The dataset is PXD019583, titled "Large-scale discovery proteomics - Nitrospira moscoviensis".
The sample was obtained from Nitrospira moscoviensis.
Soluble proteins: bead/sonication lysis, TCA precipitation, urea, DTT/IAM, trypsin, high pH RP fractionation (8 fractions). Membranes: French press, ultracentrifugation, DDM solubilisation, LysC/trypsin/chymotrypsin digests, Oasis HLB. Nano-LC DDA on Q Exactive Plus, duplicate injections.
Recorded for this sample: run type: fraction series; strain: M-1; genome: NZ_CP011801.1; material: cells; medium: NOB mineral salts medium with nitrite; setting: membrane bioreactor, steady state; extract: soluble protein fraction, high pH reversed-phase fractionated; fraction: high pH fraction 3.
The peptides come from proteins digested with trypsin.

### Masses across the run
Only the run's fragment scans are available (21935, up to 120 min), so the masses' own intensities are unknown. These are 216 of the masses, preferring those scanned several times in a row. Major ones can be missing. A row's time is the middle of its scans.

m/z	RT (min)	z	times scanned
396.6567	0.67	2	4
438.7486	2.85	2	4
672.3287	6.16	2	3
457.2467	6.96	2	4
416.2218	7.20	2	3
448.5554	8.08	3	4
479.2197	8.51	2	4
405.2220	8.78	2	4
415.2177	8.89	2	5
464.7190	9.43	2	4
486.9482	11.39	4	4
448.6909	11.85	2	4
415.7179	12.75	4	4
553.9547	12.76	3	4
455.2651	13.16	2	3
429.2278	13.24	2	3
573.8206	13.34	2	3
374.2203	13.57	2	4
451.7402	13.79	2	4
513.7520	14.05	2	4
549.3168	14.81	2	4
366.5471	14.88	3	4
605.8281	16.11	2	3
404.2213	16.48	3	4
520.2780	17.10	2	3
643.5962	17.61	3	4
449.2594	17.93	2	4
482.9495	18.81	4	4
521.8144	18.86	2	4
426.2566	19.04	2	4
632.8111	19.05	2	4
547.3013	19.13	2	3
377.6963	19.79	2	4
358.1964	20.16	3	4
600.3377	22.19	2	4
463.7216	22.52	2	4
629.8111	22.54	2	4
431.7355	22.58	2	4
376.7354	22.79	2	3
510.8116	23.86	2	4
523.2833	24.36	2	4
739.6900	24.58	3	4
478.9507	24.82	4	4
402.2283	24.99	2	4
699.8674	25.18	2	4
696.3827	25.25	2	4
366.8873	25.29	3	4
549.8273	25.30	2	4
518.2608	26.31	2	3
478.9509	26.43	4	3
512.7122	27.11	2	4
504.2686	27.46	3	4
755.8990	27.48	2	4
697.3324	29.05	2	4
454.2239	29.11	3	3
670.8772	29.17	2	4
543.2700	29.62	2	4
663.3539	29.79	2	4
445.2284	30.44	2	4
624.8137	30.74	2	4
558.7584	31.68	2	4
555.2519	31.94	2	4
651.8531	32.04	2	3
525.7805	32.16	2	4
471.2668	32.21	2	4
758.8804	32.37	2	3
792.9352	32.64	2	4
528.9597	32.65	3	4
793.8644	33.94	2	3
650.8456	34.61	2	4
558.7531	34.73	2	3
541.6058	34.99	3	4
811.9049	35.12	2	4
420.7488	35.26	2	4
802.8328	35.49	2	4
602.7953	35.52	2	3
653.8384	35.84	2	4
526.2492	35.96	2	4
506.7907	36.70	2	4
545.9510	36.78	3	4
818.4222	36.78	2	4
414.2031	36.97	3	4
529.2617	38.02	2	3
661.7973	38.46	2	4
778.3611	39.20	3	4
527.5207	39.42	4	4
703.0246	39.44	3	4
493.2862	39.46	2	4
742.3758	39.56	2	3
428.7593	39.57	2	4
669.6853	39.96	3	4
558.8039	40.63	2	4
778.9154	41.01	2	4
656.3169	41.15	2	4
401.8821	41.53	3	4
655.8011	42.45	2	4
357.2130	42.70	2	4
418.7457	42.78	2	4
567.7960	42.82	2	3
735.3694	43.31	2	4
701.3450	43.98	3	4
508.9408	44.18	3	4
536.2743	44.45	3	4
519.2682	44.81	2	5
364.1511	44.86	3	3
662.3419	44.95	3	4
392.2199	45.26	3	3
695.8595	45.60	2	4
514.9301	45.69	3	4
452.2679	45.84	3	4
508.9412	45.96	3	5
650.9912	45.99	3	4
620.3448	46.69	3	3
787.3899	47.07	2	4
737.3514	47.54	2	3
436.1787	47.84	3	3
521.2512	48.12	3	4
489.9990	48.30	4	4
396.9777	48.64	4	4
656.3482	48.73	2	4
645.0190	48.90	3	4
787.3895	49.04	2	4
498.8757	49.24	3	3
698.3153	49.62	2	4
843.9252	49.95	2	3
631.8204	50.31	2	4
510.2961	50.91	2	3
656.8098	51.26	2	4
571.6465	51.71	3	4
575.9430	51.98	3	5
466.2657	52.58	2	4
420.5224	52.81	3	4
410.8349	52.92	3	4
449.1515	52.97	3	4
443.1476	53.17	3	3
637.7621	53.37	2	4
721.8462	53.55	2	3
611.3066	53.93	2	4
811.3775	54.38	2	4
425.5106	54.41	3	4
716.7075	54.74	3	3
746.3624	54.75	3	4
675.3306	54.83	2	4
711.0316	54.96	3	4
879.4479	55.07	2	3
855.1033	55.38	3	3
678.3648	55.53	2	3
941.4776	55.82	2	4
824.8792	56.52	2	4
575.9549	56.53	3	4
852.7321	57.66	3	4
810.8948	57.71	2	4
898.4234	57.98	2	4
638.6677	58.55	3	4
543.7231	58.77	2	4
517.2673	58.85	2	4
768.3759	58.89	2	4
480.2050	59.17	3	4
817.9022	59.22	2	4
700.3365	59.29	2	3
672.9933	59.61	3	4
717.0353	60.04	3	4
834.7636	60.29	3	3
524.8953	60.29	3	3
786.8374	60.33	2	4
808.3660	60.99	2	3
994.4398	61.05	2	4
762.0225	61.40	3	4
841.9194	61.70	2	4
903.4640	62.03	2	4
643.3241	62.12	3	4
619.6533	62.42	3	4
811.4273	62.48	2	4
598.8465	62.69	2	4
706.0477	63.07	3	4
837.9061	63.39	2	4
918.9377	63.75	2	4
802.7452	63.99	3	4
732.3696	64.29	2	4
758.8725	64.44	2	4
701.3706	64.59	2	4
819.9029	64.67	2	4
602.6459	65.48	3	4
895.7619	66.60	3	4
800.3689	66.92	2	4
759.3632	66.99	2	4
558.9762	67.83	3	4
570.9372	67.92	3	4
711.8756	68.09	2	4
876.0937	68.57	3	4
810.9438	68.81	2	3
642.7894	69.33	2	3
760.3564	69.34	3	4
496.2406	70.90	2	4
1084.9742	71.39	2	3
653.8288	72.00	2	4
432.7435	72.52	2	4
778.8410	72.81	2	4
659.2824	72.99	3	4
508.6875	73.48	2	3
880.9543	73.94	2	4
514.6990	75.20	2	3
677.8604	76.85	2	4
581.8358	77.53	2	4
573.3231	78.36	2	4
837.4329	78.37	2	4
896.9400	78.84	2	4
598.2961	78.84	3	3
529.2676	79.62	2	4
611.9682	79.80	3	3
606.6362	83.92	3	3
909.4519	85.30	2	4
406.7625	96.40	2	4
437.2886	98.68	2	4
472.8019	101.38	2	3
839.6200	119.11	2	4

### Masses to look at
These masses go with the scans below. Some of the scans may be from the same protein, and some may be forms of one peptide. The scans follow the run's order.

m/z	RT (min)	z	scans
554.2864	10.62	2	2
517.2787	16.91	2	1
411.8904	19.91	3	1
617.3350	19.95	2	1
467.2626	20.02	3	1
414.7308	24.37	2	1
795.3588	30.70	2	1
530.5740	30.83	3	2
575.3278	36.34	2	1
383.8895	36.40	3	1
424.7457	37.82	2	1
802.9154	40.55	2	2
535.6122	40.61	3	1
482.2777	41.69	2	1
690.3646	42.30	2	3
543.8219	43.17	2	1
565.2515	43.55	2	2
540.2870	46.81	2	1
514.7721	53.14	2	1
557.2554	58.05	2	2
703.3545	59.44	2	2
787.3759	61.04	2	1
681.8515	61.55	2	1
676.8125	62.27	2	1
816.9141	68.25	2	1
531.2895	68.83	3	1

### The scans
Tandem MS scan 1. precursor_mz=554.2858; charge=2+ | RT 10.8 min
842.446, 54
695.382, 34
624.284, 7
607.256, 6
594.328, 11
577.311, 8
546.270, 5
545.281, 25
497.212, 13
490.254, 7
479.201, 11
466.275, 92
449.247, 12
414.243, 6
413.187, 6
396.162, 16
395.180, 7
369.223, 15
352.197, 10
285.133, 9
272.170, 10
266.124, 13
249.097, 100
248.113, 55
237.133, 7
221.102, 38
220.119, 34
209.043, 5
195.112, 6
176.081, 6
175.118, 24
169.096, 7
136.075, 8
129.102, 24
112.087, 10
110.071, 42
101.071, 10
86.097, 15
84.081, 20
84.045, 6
Identified fragments:
- 84.05: imm Q-NH3
- 101.07: a1
- 110.07: imm H
- 112.09: imm R-NH3
- 175.12: y1
- 195.11: int(PP)
- 248.11: b2-H2O
- 249.10: b2-NH3
- 266.12: b2
- 272.17: y2
- 285.13: int(HF)
- 352.20: y3-NH3
- 369.22: y3
- 395.18: b3-H2O
- 396.16: b3-NH3
- 413.19: b3
- 449.25: y4-NH3
- 466.28: y4
- 490.25: y8++
- 497.21: b4-NH3
- 545.28: parent-H2O++
- 577.31: y5-NH3
- 594.33: y5
- 624.28: b5-H2O
- 695.38: y6
- 842.45: y7
First choice: QHFTQPPPR (firm)
From: DNA topoisomerase 1 (topA, A0A0K2G8P4)

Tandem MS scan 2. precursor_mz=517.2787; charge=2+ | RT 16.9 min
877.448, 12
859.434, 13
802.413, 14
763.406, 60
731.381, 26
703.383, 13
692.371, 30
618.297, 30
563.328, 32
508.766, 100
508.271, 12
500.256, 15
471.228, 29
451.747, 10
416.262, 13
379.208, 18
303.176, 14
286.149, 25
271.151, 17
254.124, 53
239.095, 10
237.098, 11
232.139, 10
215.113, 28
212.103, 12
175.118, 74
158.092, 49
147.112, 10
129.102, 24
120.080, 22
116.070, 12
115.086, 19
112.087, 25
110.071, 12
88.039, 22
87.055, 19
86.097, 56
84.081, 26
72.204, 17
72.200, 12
Identified fragments:
- 86.10: imm L/I
- 87.06: a1
- 112.09: imm R-NH3
- 120.08: imm F
- 158.09: y1-NH3
- 175.12: y1
- 215.11: y2-NH3
- 232.14: y2
- 254.12: b2-NH3
- 271.15: b2
- 286.15: y3-NH3
- 303.18: y3
- 416.26: y4
- 451.75: y8-NH3++
- 471.23: b4
- 508.27: parent-H2O++
- 508.77: parent-NH3++
- 563.33: y5
- 618.30: b5
- 692.37: y6
- 703.38: a6
- 731.38: b6
- 763.41: y7
- 802.41: b7
- 859.43: b8
First choice: NRAEFIAGR (firm)
From: 50S ribosomal protein L21 (NITMOv2_1282, A0A0K2G9U1)

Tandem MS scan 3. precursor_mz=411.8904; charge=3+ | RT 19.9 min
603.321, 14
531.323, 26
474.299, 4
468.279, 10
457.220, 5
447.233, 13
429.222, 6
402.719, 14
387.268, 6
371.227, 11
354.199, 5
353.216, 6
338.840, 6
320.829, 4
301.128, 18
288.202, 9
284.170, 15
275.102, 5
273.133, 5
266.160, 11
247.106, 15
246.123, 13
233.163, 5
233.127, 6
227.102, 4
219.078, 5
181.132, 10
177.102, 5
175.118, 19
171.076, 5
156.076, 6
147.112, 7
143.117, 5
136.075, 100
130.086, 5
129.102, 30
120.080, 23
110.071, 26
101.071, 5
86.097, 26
Identified fragments:
- 86.10: imm L/I
- 110.07: imm H
- 129.10: y1-H2O
- 130.09: y1-NH3
- 136.08: imm Y
- 147.11: y1
- 227.10: int(EP)
- 266.16: y2-H2O
- 273.13: int(YH-CO)
- 284.17: y2
- 301.13: int(YH)
- 353.22: b3-H2O
- 354.20: b3-NH3
- 371.23: b3
- 429.22: y3-H2O
- 447.23: y3
- 457.22: int(GVYH)
- 468.28: b4
- 603.32: y5
First choice: KLEPYGVYHK (firm)
From: NADH-quinone oxidoreductase, subunits C and D (nuoCD, A0A0K2G8R0)

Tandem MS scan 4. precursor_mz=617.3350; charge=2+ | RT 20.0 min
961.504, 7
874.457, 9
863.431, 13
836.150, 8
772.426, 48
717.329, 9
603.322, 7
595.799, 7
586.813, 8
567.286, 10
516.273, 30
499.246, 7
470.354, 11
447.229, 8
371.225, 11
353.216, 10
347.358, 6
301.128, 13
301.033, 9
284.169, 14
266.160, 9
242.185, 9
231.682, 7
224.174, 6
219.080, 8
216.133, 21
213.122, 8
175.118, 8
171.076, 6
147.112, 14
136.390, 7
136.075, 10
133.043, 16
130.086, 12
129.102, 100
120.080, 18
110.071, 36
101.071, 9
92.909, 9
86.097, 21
The same neutral mass as scan 3, at another charge and at about the same time. Shared peaks include that scan's b3, y1, y2, y3 and y5.
Identified fragments:
- 86.10: imm L/I
- 110.07: imm H
- 129.10: y1-H2O
- 130.09: y1-NH3
- 136.08: imm Y
- 147.11: y1
- 224.17: b2-H2O
- 242.19: b2
- 266.16: y2-H2O
- 284.17: y2
- 353.22: b3-H2O
- 371.23: b3
- 447.23: y3
- 603.32: y5
- 717.33: int(PYGVYH)
- 863.43: y7
First choice: KLEPYGVYHK (firm)
From: NADH-quinone oxidoreductase, subunits C and D (nuoCD, A0A0K2G8R0)

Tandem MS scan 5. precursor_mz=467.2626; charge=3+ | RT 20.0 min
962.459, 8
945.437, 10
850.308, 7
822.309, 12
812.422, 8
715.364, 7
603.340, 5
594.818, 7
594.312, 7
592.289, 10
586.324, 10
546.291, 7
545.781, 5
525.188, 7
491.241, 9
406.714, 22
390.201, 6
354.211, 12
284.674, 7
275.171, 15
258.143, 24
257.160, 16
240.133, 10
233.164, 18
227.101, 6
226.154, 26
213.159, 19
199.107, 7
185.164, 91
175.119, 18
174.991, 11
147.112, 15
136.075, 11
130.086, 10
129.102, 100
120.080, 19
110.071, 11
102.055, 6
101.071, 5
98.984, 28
Identified fragments:
- 101.07: imm Q
- 102.06: imm E
- 129.10: y1-H2O
- 130.09: y1-NH3
- 147.11: y1
- 185.16: a2
- 213.16: b2
- 257.16: y2-H2O
- 258.14: y2-NH3
- 275.17: y2
- 354.21: int(PKQ)
- 390.20: y3
- 491.24: y4
- 545.78: y9++
- 592.29: y5
- 594.31: y10++
- 594.82: y10++ 13C
- 945.44: y8-NH3
- 962.46: y8
First choice: IVPKQELTTDQK (firm)
From: DNA topoisomerase 1 (topA, A0A0K2G8P4)

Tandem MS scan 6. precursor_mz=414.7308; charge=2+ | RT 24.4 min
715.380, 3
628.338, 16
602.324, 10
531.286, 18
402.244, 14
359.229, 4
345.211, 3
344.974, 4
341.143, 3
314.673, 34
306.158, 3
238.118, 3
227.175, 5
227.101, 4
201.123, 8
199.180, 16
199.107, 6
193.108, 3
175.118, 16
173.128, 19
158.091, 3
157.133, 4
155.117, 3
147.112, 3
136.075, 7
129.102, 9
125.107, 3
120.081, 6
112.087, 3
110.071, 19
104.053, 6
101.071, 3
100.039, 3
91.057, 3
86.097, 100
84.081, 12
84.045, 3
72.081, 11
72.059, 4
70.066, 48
Identified fragments:
- 70.07: imm P
- 84.05: imm E-H2O
- 86.10: imm L/I
- 112.09: imm R-NH3
- 158.09: y1-NH3
- 173.13: a2
- 175.12: y1
- 199.11: int(PE-CO)
- 201.12: b2
- 227.10: int(PE)
- 306.16: y5-NH3++
- 314.67: y5++
- 341.14: int(PEN)
- 402.24: y3
- 531.29: y4
- 628.34: y5
First choice: LSPENLR (fair) / SLPEINR (speculative)
Different peptides fit this precursor.
From: histidine kinase (NITMOv2_0153, A0A0K2G6M1), if the peptide is right

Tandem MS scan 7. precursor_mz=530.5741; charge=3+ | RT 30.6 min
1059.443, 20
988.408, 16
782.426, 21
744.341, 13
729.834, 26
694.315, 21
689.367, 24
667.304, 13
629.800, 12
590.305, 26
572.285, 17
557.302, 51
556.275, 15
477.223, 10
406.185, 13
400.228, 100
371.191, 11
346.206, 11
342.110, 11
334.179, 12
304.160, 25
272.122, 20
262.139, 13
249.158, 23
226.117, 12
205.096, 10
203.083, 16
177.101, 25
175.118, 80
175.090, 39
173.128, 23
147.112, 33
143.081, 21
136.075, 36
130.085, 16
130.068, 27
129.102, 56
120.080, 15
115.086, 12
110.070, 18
Identified fragments:
- 175.09: a2
- 175.12: y1
- 203.08: b2
- 400.23: y3
- 572.29: y9++
- 629.80: y10++
- 694.32: y11++
- 729.83: y12++
First choice: MAEDAWNTRDPQR (firm)
From: 50S ribosomal protein L21 (NITMOv2_1282, A0A0K2G9U1)

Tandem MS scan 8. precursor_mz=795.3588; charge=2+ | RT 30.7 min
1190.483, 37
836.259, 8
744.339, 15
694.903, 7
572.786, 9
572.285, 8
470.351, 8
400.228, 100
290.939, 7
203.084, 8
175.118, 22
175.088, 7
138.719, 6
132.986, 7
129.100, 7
The same neutral mass as scan 7, in a different charge state and at about the same time. Recurring here: scan 7's b2, y1, y3 and y9++.
Identified fragments:
- 175.09: a2
- 175.12: y1
- 203.08: b2
- 400.23: y3
- 572.29: y9++
- 572.79: y9++ 13C
- 1190.48: b10
First choice: MAEDAWNTRDPQR (good)
From: 50S ribosomal protein L21 (NITMOv2_1282, A0A0K2G9U1)

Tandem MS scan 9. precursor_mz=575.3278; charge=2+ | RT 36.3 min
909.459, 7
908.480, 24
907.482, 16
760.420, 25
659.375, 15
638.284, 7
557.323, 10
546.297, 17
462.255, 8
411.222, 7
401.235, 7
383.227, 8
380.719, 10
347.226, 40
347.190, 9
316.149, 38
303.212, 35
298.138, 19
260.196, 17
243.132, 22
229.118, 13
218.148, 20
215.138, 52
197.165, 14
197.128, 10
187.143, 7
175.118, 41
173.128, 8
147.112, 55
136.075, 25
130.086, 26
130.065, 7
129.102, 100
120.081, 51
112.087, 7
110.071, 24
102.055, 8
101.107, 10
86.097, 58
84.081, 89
Identified fragments:
- 84.08: imm K-NH3
- 86.10: imm L/I
- 101.11: a1
- 102.06: imm E
- 129.10: y1-H2O
- 130.09: y1-NH3
- 136.08: imm Y
- 147.11: y1
- 218.15: y2
- 347.19: y3
- 908.48: y8
First choice: KLGYEVLEAK (good)
From: histidine kinase (NITMOv2_0153, A0A0K2G6M1)

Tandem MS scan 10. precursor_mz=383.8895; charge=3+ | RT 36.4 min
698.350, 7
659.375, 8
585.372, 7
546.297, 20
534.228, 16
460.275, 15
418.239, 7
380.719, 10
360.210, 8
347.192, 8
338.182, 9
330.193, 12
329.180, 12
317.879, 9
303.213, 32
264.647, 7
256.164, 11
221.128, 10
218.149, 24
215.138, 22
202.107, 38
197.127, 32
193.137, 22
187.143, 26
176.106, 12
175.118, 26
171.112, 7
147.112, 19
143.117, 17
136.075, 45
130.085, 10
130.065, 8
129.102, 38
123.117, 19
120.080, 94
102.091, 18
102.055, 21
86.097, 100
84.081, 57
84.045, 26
The same neutral mass as scan 9, in a different charge state and at about the same time. Shared peaks include that scan's y1, y2 and y3.
Identified fragments:
- 84.05: imm E-H2O
- 84.08: imm K-NH3
- 86.10: imm L/I
- 102.06: imm E
- 129.10: y1-H2O
- 130.09: y1-NH3
- 136.08: imm Y
- 147.11: y1
- 218.15: y2
- 329.18: y3-H2O
- 347.19: y3
- 460.28: y4
First choice: KLGYEVLEAK (good)
From: histidine kinase (NITMOv2_0153, A0A0K2G6M1)

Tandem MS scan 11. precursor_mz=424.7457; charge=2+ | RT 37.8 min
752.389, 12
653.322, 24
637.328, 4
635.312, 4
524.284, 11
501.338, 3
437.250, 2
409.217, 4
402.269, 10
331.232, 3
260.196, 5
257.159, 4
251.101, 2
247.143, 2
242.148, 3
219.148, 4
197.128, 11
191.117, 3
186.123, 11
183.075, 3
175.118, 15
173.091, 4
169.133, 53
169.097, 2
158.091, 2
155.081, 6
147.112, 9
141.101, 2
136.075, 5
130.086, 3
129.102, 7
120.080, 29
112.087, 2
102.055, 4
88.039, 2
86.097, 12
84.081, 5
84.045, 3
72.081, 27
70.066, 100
Identified fragments:
- 72.08: imm V
- 84.05: imm E-H2O
- 84.08: imm K-NH3
- 86.10: imm L/I
- 102.06: a1
- 120.08: imm F
- 129.10: y1-H2O
- 130.09: y1-NH3
- 147.11: y1
- 173.09: a2
- 183.08: b2-H2O
- 242.15: int(VAA)
- 260.20: y2
- 331.23: y3
- 402.27: y4
- 501.34: y5
First choice: EAFVAALK (firm)
From: histidine kinase (NITMOv2_0153, A0A0K2G6M1)

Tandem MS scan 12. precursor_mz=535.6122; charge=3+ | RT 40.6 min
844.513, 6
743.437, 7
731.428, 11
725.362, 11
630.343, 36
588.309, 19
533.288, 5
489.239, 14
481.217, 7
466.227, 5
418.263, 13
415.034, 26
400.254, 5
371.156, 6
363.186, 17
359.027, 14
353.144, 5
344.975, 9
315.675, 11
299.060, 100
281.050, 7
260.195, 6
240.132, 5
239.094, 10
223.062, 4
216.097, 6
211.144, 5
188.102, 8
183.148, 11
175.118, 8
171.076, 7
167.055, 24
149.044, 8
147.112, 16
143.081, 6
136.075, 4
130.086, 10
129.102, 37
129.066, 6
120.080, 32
Identified fragments:
- 120.08: imm F
- 129.10: y1-H2O
- 130.09: y1-NH3
- 147.11: y1
- 188.10: a2
- 216.10: b2
- 260.20: y2
- 315.68: y6++
- 371.16: int(PDGT)
- 400.25: y4-H2O
- 418.26: y4
- 533.29: y5
- 630.34: y6
First choice: NTQNFEKLPDGTIK (firm)
From: DNA topoisomerase 1 (topA, A0A0K2G8P4)

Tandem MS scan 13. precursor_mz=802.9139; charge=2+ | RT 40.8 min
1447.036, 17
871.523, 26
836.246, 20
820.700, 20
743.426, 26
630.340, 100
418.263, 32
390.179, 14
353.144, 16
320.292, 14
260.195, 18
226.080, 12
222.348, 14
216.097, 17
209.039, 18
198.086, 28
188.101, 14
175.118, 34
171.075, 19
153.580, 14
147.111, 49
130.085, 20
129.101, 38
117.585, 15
Same neutral mass as scan 12, at another charge and at about the same time. Shared peaks include that scan's b2, y1, y2, y4 and y6.
Identified fragments:
- 129.10: y1-H2O
- 130.09: y1-NH3
- 147.11: y1
- 188.10: a2
- 198.09: b2-H2O
- 216.10: b2
- 260.20: y2
- 418.26: y4
- 630.34: y6
- 743.43: y7
- 871.52: y8
First choice: NTQNFEKLPDGTIK (firm)
From: DNA topoisomerase 1 (topA, A0A0K2G8P4)

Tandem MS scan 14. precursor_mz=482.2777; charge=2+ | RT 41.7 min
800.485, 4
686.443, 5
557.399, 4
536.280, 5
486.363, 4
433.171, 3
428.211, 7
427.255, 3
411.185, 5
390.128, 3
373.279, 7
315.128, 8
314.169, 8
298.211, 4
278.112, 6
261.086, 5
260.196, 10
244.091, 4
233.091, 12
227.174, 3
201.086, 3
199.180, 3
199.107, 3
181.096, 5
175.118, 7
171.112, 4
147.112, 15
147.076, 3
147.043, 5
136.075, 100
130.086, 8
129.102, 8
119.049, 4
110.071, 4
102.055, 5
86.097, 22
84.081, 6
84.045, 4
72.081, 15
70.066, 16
Identified fragments:
- 84.05: imm E-H2O
- 84.08: imm K-NH3
- 86.10: imm L/I
- 102.06: imm E
- 129.10: y1-H2O
- 130.09: y1-NH3
- 136.08: imm Y
- 147.11: y1
- 199.18: int(LL-CO)
- 201.09: int(EA)
- 227.17: int(LL)
- 244.09: int(NE)
- 260.20: y2
- 261.09: b2-NH3
- 278.11: b2
- 298.21: int(ALL)
- 314.17: int(EAL)
- 315.13: int(NEA)
- 373.28: y3
- 390.13: b3-NH3
- 427.26: int(EALL)
- 428.21: int(NEAL)
- 486.36: y4
- 557.40: y5
- 686.44: y6
- 800.49: y7
First choice: YNEALLIK (firm)
From: DNA topoisomerase 1 (topA, A0A0K2G8P4)

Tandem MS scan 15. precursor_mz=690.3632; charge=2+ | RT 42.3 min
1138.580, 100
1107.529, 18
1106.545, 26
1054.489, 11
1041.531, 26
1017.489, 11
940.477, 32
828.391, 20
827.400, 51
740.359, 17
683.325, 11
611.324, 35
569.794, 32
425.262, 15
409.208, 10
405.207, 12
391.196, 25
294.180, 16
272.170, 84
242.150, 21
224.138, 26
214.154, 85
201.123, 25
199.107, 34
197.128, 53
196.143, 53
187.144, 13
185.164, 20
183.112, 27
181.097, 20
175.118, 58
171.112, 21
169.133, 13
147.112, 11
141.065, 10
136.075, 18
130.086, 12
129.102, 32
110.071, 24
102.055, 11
Identified fragments:
- 102.06: imm E
- 110.07: imm H
- 171.11: int(PT-CO)
- 175.12: y1
- 181.10: int(PT-H2O)
- 183.11: int(LS-H2O)
- 199.11: int(PT)
- 201.12: int(LS)
- 214.15: a2
- 224.14: b2-H2O
- 242.15: b2
- 425.26: y3
- 569.79: y10++
- 611.32: y5
- 740.36: y6
- 827.40: y7
- 940.48: y8
- 1041.53: y9
- 1138.58: y10
First choice: QLPTLSEGEHLR (firm)
From: DNA topoisomerase 1 (topA, A0A0K2G8P4)

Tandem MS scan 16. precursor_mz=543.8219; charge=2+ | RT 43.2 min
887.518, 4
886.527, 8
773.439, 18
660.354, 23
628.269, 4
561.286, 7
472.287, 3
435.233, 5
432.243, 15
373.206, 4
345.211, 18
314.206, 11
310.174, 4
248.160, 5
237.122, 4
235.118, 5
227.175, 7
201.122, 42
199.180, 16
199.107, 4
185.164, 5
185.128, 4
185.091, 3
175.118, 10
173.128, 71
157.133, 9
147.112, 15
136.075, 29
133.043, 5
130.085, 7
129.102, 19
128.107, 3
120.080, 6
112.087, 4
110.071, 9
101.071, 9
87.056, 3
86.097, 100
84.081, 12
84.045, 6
Identified fragments:
- 84.05: imm E-H2O
- 84.08: imm K-NH3
- 86.10: imm L/I
- 129.10: y1-H2O
- 130.09: y1-NH3
- 147.11: y1
- 173.13: a2
- 185.09: int(SP)
- 199.11: int(PT)
- 199.18: int(LI-CO)
- 201.12: b2
- 227.18: int(LI)
- 248.16: y2
- 314.21: b3
- 345.21: y3
- 432.24: y4
- 561.29: y5
- 660.35: y6
- 773.44: y7
- 886.53: y8
First choice: SLIIVESPTK (firm)
From: DNA topoisomerase 1 (topA, A0A0K2G8P4)

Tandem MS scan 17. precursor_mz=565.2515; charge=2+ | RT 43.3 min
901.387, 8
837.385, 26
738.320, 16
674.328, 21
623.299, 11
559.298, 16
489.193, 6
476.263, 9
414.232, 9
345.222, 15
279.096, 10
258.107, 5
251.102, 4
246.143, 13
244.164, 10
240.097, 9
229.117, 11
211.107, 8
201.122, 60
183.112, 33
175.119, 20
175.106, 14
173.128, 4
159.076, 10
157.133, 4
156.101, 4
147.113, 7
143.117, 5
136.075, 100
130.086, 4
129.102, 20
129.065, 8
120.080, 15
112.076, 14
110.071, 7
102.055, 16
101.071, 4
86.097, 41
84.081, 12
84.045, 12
Identified fragments:
- 84.05: imm E-H2O
- 86.10: imm L/I
- 102.06: a1
- 136.08: imm Y
- 175.12: y1
- 201.12: a2
- 211.11: b2-H2O
- 229.12: b2
- 251.10: int(YD-CO)
- 279.10: int(YD)
- 345.22: y3
- 476.26: y4
- 489.19: b4-H2O
- 559.30: y5-CH4SO
- 623.30: y5
- 674.33: y6-CH4SO
- 738.32: y6
- 837.39: y7-CH4SO
- 901.39: y7
First choice: EVYDM(ox)MGIR (good)
From: NADH-quinone oxidoreductase, subunits C and D (nuoCD, A0A0K2G8R0)

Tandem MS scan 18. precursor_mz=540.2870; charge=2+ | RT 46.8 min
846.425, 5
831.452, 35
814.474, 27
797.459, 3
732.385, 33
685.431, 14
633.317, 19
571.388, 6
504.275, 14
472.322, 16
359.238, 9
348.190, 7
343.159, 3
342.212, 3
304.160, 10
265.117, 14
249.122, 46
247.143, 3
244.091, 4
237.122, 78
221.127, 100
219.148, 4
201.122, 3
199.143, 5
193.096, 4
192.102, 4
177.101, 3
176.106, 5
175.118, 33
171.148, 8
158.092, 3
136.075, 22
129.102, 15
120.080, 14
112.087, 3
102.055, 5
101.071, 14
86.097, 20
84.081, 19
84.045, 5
Identified fragments:
- 84.05: imm E-H2O
- 86.10: imm L/I
- 102.06: imm E
- 112.09: imm R-NH3
- 120.08: imm F
- 158.09: y1-NH3
- 171.15: int(VV-CO)
- 175.12: y1
- 199.14: int(VV)
- 201.12: int(SI)
- 219.15: int(FV-CO)
- 221.13: a2
- 247.14: int(FV)
- 249.12: b2
- 304.16: y2
- 348.19: b3
- 504.28: y4
- 633.32: y5
- 732.39: y6
- 831.45: y7
First choice: TFVVESIER (firm)
From: DNA topoisomerase 1 (topA, A0A0K2G8P4)

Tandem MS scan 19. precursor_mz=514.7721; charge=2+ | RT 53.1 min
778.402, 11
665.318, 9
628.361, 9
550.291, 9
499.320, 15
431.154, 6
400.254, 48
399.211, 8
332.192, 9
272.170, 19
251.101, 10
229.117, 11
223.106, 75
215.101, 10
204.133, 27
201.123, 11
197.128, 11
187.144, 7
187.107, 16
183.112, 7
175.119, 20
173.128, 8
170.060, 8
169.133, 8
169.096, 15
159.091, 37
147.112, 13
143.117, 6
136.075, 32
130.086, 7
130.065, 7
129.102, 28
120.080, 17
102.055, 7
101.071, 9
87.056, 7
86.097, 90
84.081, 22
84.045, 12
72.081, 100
Identified fragments:
- 72.08: imm V
- 84.05: imm E-H2O
- 84.08: imm K-NH3
- 102.06: imm E
- 129.10: y1-H2O
- 130.09: y1-NH3
- 147.11: y1
- 159.09: imm W
- 187.11: a2
- 204.13: y2
- 215.10: b2
- 399.21: y7-NH3++
- 400.25: y4
- 431.15: int(DWE)
- 499.32: y5
- 628.36: y6
First choice: VDWEVPVGK (firm)
From: NADH-quinone oxidoreductase, subunits C and D (nuoCD, A0A0K2G8R0)
Apparently also in the isolation window: SYLDAFNAK, charge 2, m/z 514.75; its peaks: b2 251.10, y3 332.19, y5 550.29, y6 665.32, y7 778.40

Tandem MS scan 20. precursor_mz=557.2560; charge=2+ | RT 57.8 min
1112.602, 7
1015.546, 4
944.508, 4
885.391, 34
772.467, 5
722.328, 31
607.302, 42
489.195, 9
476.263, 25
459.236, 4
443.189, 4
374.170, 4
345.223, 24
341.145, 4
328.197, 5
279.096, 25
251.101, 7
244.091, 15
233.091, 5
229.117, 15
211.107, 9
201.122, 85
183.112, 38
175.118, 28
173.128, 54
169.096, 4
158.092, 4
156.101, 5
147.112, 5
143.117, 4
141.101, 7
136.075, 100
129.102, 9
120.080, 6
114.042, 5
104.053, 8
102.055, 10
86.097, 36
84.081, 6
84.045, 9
Relative to scan 17, the neutral mass is about 15.99 Da lighter. Shared peaks include scan 17's b2, y1, y3 and y4. Moved by the same mass: that scan's y5 to 607.30, y6 to 722.33, y7 to 885.39.
Identified fragments:
- 84.05: imm E-H2O
- 86.10: imm L/I
- 102.06: a1
- 104.05: imm M
- 136.08: imm Y
- 158.09: y1-NH3
- 175.12: y1
- 201.12: a2
- 211.11: b2-H2O
- 229.12: b2
- 251.10: int(YD-CO)
- 279.10: int(YD)
- 328.20: y3-NH3
- 345.22: y3
- 374.17: b3-H2O
- 459.24: y4-NH3
- 476.26: y4
- 489.20: b4-H2O
- 607.30: y5
- 722.33: y6
- 885.39: y7
First choice: EVYDMMGIR (firm)
From: NADH-quinone oxidoreductase, subunits C and D (nuoCD, A0A0K2G8R0)

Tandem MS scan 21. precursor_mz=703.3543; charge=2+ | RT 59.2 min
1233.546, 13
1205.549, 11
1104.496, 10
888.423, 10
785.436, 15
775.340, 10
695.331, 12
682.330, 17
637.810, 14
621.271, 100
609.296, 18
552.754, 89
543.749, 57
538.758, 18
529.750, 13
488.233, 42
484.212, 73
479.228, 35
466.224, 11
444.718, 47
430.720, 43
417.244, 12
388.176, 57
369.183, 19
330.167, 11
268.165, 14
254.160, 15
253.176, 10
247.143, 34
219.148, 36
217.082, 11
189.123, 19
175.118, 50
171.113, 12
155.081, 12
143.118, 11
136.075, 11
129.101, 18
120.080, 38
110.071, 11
Identified fragments:
- 110.07: imm H
- 155.08: int(PG)
- 171.11: y2-H2O
- 189.12: y2
- 217.08: int(SE)
- 254.16: b2
- 268.17: int(PGL)
- 330.17: int(LSE)
- 369.18: b3
- 388.18: b7++
- 444.72: b8++
- 479.23: b9-H2O++
- 484.21: b4
- 488.23: b9++
- 543.75: b10-H2O++
- 552.75: b10++
- 609.30: b11++
- 621.27: b5
- 637.81: b12++
- 775.34: b7
- 785.44: y8
- 888.42: b8
- 1104.50: b10
First choice: RPDDHPGLSELGL (firm)
From: 50S ribosomal protein L21 (NITMOv2_1282, A0A0K2G9U1)

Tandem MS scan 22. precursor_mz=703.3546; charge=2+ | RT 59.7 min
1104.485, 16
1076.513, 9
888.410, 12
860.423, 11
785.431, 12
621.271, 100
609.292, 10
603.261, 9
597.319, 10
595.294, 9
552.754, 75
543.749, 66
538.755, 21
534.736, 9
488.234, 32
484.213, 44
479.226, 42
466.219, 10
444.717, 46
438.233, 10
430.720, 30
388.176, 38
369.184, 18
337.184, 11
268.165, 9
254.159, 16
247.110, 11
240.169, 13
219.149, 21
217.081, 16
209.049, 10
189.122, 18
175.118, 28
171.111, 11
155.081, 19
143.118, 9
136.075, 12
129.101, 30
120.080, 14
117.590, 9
The same precursor as scan 21 and at about the same time. Recurring here: that scan's b5, b7++, b8++, b9++, b10++, b11++, y2 and y8.
Identified fragments:
- 155.08: int(PG)
- 171.11: y2-H2O
- 189.12: y2
- 217.08: int(SE)
- 254.16: b2
- 268.17: int(PGL)
- 369.18: b3
- 388.18: b7++
- 444.72: b8++
- 479.23: b9-H2O++
- 484.21: b4
- 488.23: b9++
- 543.75: b10-H2O++
- 552.75: b10++
- 597.32: int(PGLSEL)
- 603.26: b5-H2O
- 609.29: b11++
- 621.27: b5
- 785.43: y8
First choice: RPDDHPGLSELGL (firm)
From: 50S ribosomal protein L21 (NITMOv2_1282, A0A0K2G9U1)

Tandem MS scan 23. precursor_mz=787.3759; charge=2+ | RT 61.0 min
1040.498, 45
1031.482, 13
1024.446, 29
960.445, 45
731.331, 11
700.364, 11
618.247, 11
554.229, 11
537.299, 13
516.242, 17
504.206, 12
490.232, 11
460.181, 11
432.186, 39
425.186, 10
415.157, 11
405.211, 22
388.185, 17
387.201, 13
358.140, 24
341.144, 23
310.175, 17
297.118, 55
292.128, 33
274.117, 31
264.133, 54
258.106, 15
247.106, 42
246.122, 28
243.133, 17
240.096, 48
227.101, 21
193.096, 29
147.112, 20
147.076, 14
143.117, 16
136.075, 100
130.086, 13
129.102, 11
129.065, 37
Identified fragments:
- 129.10: y1-H2O
- 130.09: y1-NH3
- 136.08: imm Y
- 147.11: y1
- 227.10: int(EP)
- 243.13: int(LE)
- 264.13: a2
- 274.12: b2-H2O
- 292.13: b2
- 310.18: y2
- 341.14: int(PDQ)
- 387.20: b3-H2O
- 388.19: b3-NH3
- 405.21: b3
- 504.21: int(PDQY)
- 516.24: b4-H2O
- 537.30: y4
- 618.25: int(PDQYN)
- 700.36: y5
- 731.33: int(PDQYNL)
- 1040.50: y8
First choice: QYLEPDQYNLYK (firm)
From: DNA topoisomerase 1 (topA, A0A0K2G8P4)

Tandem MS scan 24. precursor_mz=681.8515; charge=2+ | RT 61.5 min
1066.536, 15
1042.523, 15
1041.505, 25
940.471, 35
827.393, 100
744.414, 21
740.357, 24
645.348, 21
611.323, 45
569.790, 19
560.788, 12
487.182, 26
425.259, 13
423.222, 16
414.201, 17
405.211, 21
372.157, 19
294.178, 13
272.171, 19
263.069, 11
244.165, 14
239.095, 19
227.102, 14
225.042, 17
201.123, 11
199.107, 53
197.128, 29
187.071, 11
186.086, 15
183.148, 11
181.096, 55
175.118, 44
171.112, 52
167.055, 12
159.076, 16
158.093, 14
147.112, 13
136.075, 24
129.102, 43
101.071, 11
Against scan 15, the neutral mass is about 17.02 Da lighter. Recurring here: that scan's y1, y3, y5, y6, y7, y8 and y10++.
Identified fragments:
- 101.07: imm Q
- 158.09: y1-NH3
- 159.08: int(EG-CO)
- 171.11: int(PT-CO)
- 175.12: y1
- 181.10: int(PT-H2O)
- 187.07: int(EG)
- 197.13: a2
- 199.11: int(PT)
- 201.12: int(LS)
- 294.18: a3
- 405.21: b4-H2O
- 414.20: y7++
- 423.22: b4
- 425.26: y3
- 560.79: y10-H2O++
- 569.79: y10++
- 611.32: y5
- 740.36: y6
- 827.39: y7
- 940.47: y8
- 1041.51: y9
First choice: (pyro)-QLPTLSEGEHLR (firm)
From: DNA topoisomerase 1 (topA, A0A0K2G8P4)

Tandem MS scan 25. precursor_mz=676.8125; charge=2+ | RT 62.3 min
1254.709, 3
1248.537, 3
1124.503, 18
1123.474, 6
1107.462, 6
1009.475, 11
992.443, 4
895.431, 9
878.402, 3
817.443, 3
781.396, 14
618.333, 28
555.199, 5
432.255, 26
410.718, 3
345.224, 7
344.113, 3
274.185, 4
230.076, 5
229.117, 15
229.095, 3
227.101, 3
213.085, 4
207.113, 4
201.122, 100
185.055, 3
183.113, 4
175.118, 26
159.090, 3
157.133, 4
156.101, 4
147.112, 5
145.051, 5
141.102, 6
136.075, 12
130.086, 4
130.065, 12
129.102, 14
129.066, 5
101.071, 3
Identified fragments:
- 136.08: imm Y
- 159.09: imm W
- 175.12: y1
- 201.12: a2
- 229.12: b2
- 230.08: int(DN)
- 274.19: y2
- 345.22: y3
- 432.26: y4
- 555.20: b5-NH3
- 618.33: y5
- 781.40: y6
- 878.40: y7-NH3
- 895.43: y7
- 992.44: y8-NH3
- 1009.48: y8
- 1124.50: y9
First choice: DIDNNYWSAVR (firm)
From: Citrate synthase (gltA, A0A0K2GD35)

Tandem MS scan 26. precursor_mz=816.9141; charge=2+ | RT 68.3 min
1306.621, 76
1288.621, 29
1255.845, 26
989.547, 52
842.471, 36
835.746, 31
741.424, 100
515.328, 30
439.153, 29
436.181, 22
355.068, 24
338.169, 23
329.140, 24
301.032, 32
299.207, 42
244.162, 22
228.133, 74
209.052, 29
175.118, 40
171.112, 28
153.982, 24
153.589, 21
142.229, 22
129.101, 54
Identified fragments:
- 171.11: b2
- 175.12: y1
- 228.13: b3
- 515.33: y4
- 741.42: y6
- 842.47: y7
- 989.55: y8
- 1288.62: y11-H2O
- 1306.62: y11
First choice: IGGVDSDFTPELVQR (firm)
From: NADH-quinone oxidoreductase, subunits C and D (nuoCD, A0A0K2G8R0)

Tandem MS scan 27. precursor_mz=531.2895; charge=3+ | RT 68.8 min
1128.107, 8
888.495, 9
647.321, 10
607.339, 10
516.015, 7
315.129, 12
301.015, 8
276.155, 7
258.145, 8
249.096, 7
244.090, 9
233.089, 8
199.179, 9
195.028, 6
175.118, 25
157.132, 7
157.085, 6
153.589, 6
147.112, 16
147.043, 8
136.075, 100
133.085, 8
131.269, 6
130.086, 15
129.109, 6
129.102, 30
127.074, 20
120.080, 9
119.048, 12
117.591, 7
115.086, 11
Identified fragments:
- 129.10: y1-H2O
- 130.09: y1-NH3
- 136.08: imm Y
- 147.11: y1
- 258.15: y2-H2O
- 276.16: y2
- 315.13: int(NEA)
- 647.32: y5
- 888.50: y7
First choice: YNEALLIKELEEK (good)
From: DNA topoisomerase 1 (topA, A0A0K2G8P4)

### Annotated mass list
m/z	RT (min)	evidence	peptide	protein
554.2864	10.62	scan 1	QHFTQPPPR	topA
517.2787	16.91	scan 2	NRAEFIAGR	50S ribosomal protein L21 (A0A0K2G9U1)
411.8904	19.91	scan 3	KLEPYGVYHK	nuoCD
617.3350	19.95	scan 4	KLEPYGVYHK	nuoCD
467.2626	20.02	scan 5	IVPKQELTTDQK	topA
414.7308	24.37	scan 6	LSPENLR (uncertain)	histidine kinase (A0A0K2G6M1), if the peptide is right
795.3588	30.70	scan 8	MAEDAWNTRDPQR	50S ribosomal protein L21 (A0A0K2G9U1)
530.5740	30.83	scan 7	MAEDAWNTRDPQR	50S ribosomal protein L21 (A0A0K2G9U1)
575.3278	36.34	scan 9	KLGYEVLEAK	histidine kinase (A0A0K2G6M1)
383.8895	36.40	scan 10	KLGYEVLEAK	histidine kinase (A0A0K2G6M1)
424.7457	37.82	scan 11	EAFVAALK	histidine kinase (A0A0K2G6M1)
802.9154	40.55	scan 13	NTQNFEKLPDGTIK	topA
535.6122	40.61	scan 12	NTQNFEKLPDGTIK	topA
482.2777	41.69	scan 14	YNEALLIK	topA
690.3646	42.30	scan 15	QLPTLSEGEHLR	topA
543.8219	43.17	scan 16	SLIIVESPTK	topA
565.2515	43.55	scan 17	EVYDM(ox)MGIR	nuoCD
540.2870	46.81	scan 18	TFVVESIER	topA
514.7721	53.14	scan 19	VDWEVPVGK	nuoCD
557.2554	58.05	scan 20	EVYDMMGIR	nuoCD
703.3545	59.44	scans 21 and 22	RPDDHPGLSELGL	50S ribosomal protein L21 (A0A0K2G9U1)
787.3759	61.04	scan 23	QYLEPDQYNLYK	topA
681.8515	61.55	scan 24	(pyro)-QLPTLSEGEHLR	topA
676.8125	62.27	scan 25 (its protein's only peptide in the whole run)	DIDNNYWSAVR	gltA (rests on one peptide)
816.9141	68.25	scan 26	IGGVDSDFTPELVQR	nuoCD
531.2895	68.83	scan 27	YNEALLIKELEEK	topA

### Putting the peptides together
- Scans 1, 5, 12, 13, 14, 15, 16, 18, 23, 24 and 27: 9 peptides of DNA topoisomerase 1 (topA, A0A0K2G8P4). These scans cover residues 4-13, 242-250, 368-379, 455-466, 482-503 and 641-666 of its 780 residues.
- Scans 2, 7, 8, 21 and 22: 3 peptides of 50S ribosomal protein L21 (NITMOv2_1282, A0A0K2G9U1). These scans cover residues 42-54, 67-75 and 164-176 of its 176 residues.
- Scans 3, 4, 17, 19, 20 and 26: 4 peptides of NADH-quinone oxidoreductase, subunits C and D (nuoCD, A0A0K2G8R0). These scans cover residues 114-122, 349-363 and 424-442 of its 583 residues.
- Scans 9, 10 and 11: 2 peptides of histidine kinase (NITMOv2_0153, A0A0K2G6M1). These scans cover residues 40-47 and 423-432 of its 544 residues. Scan 6 may belong here too.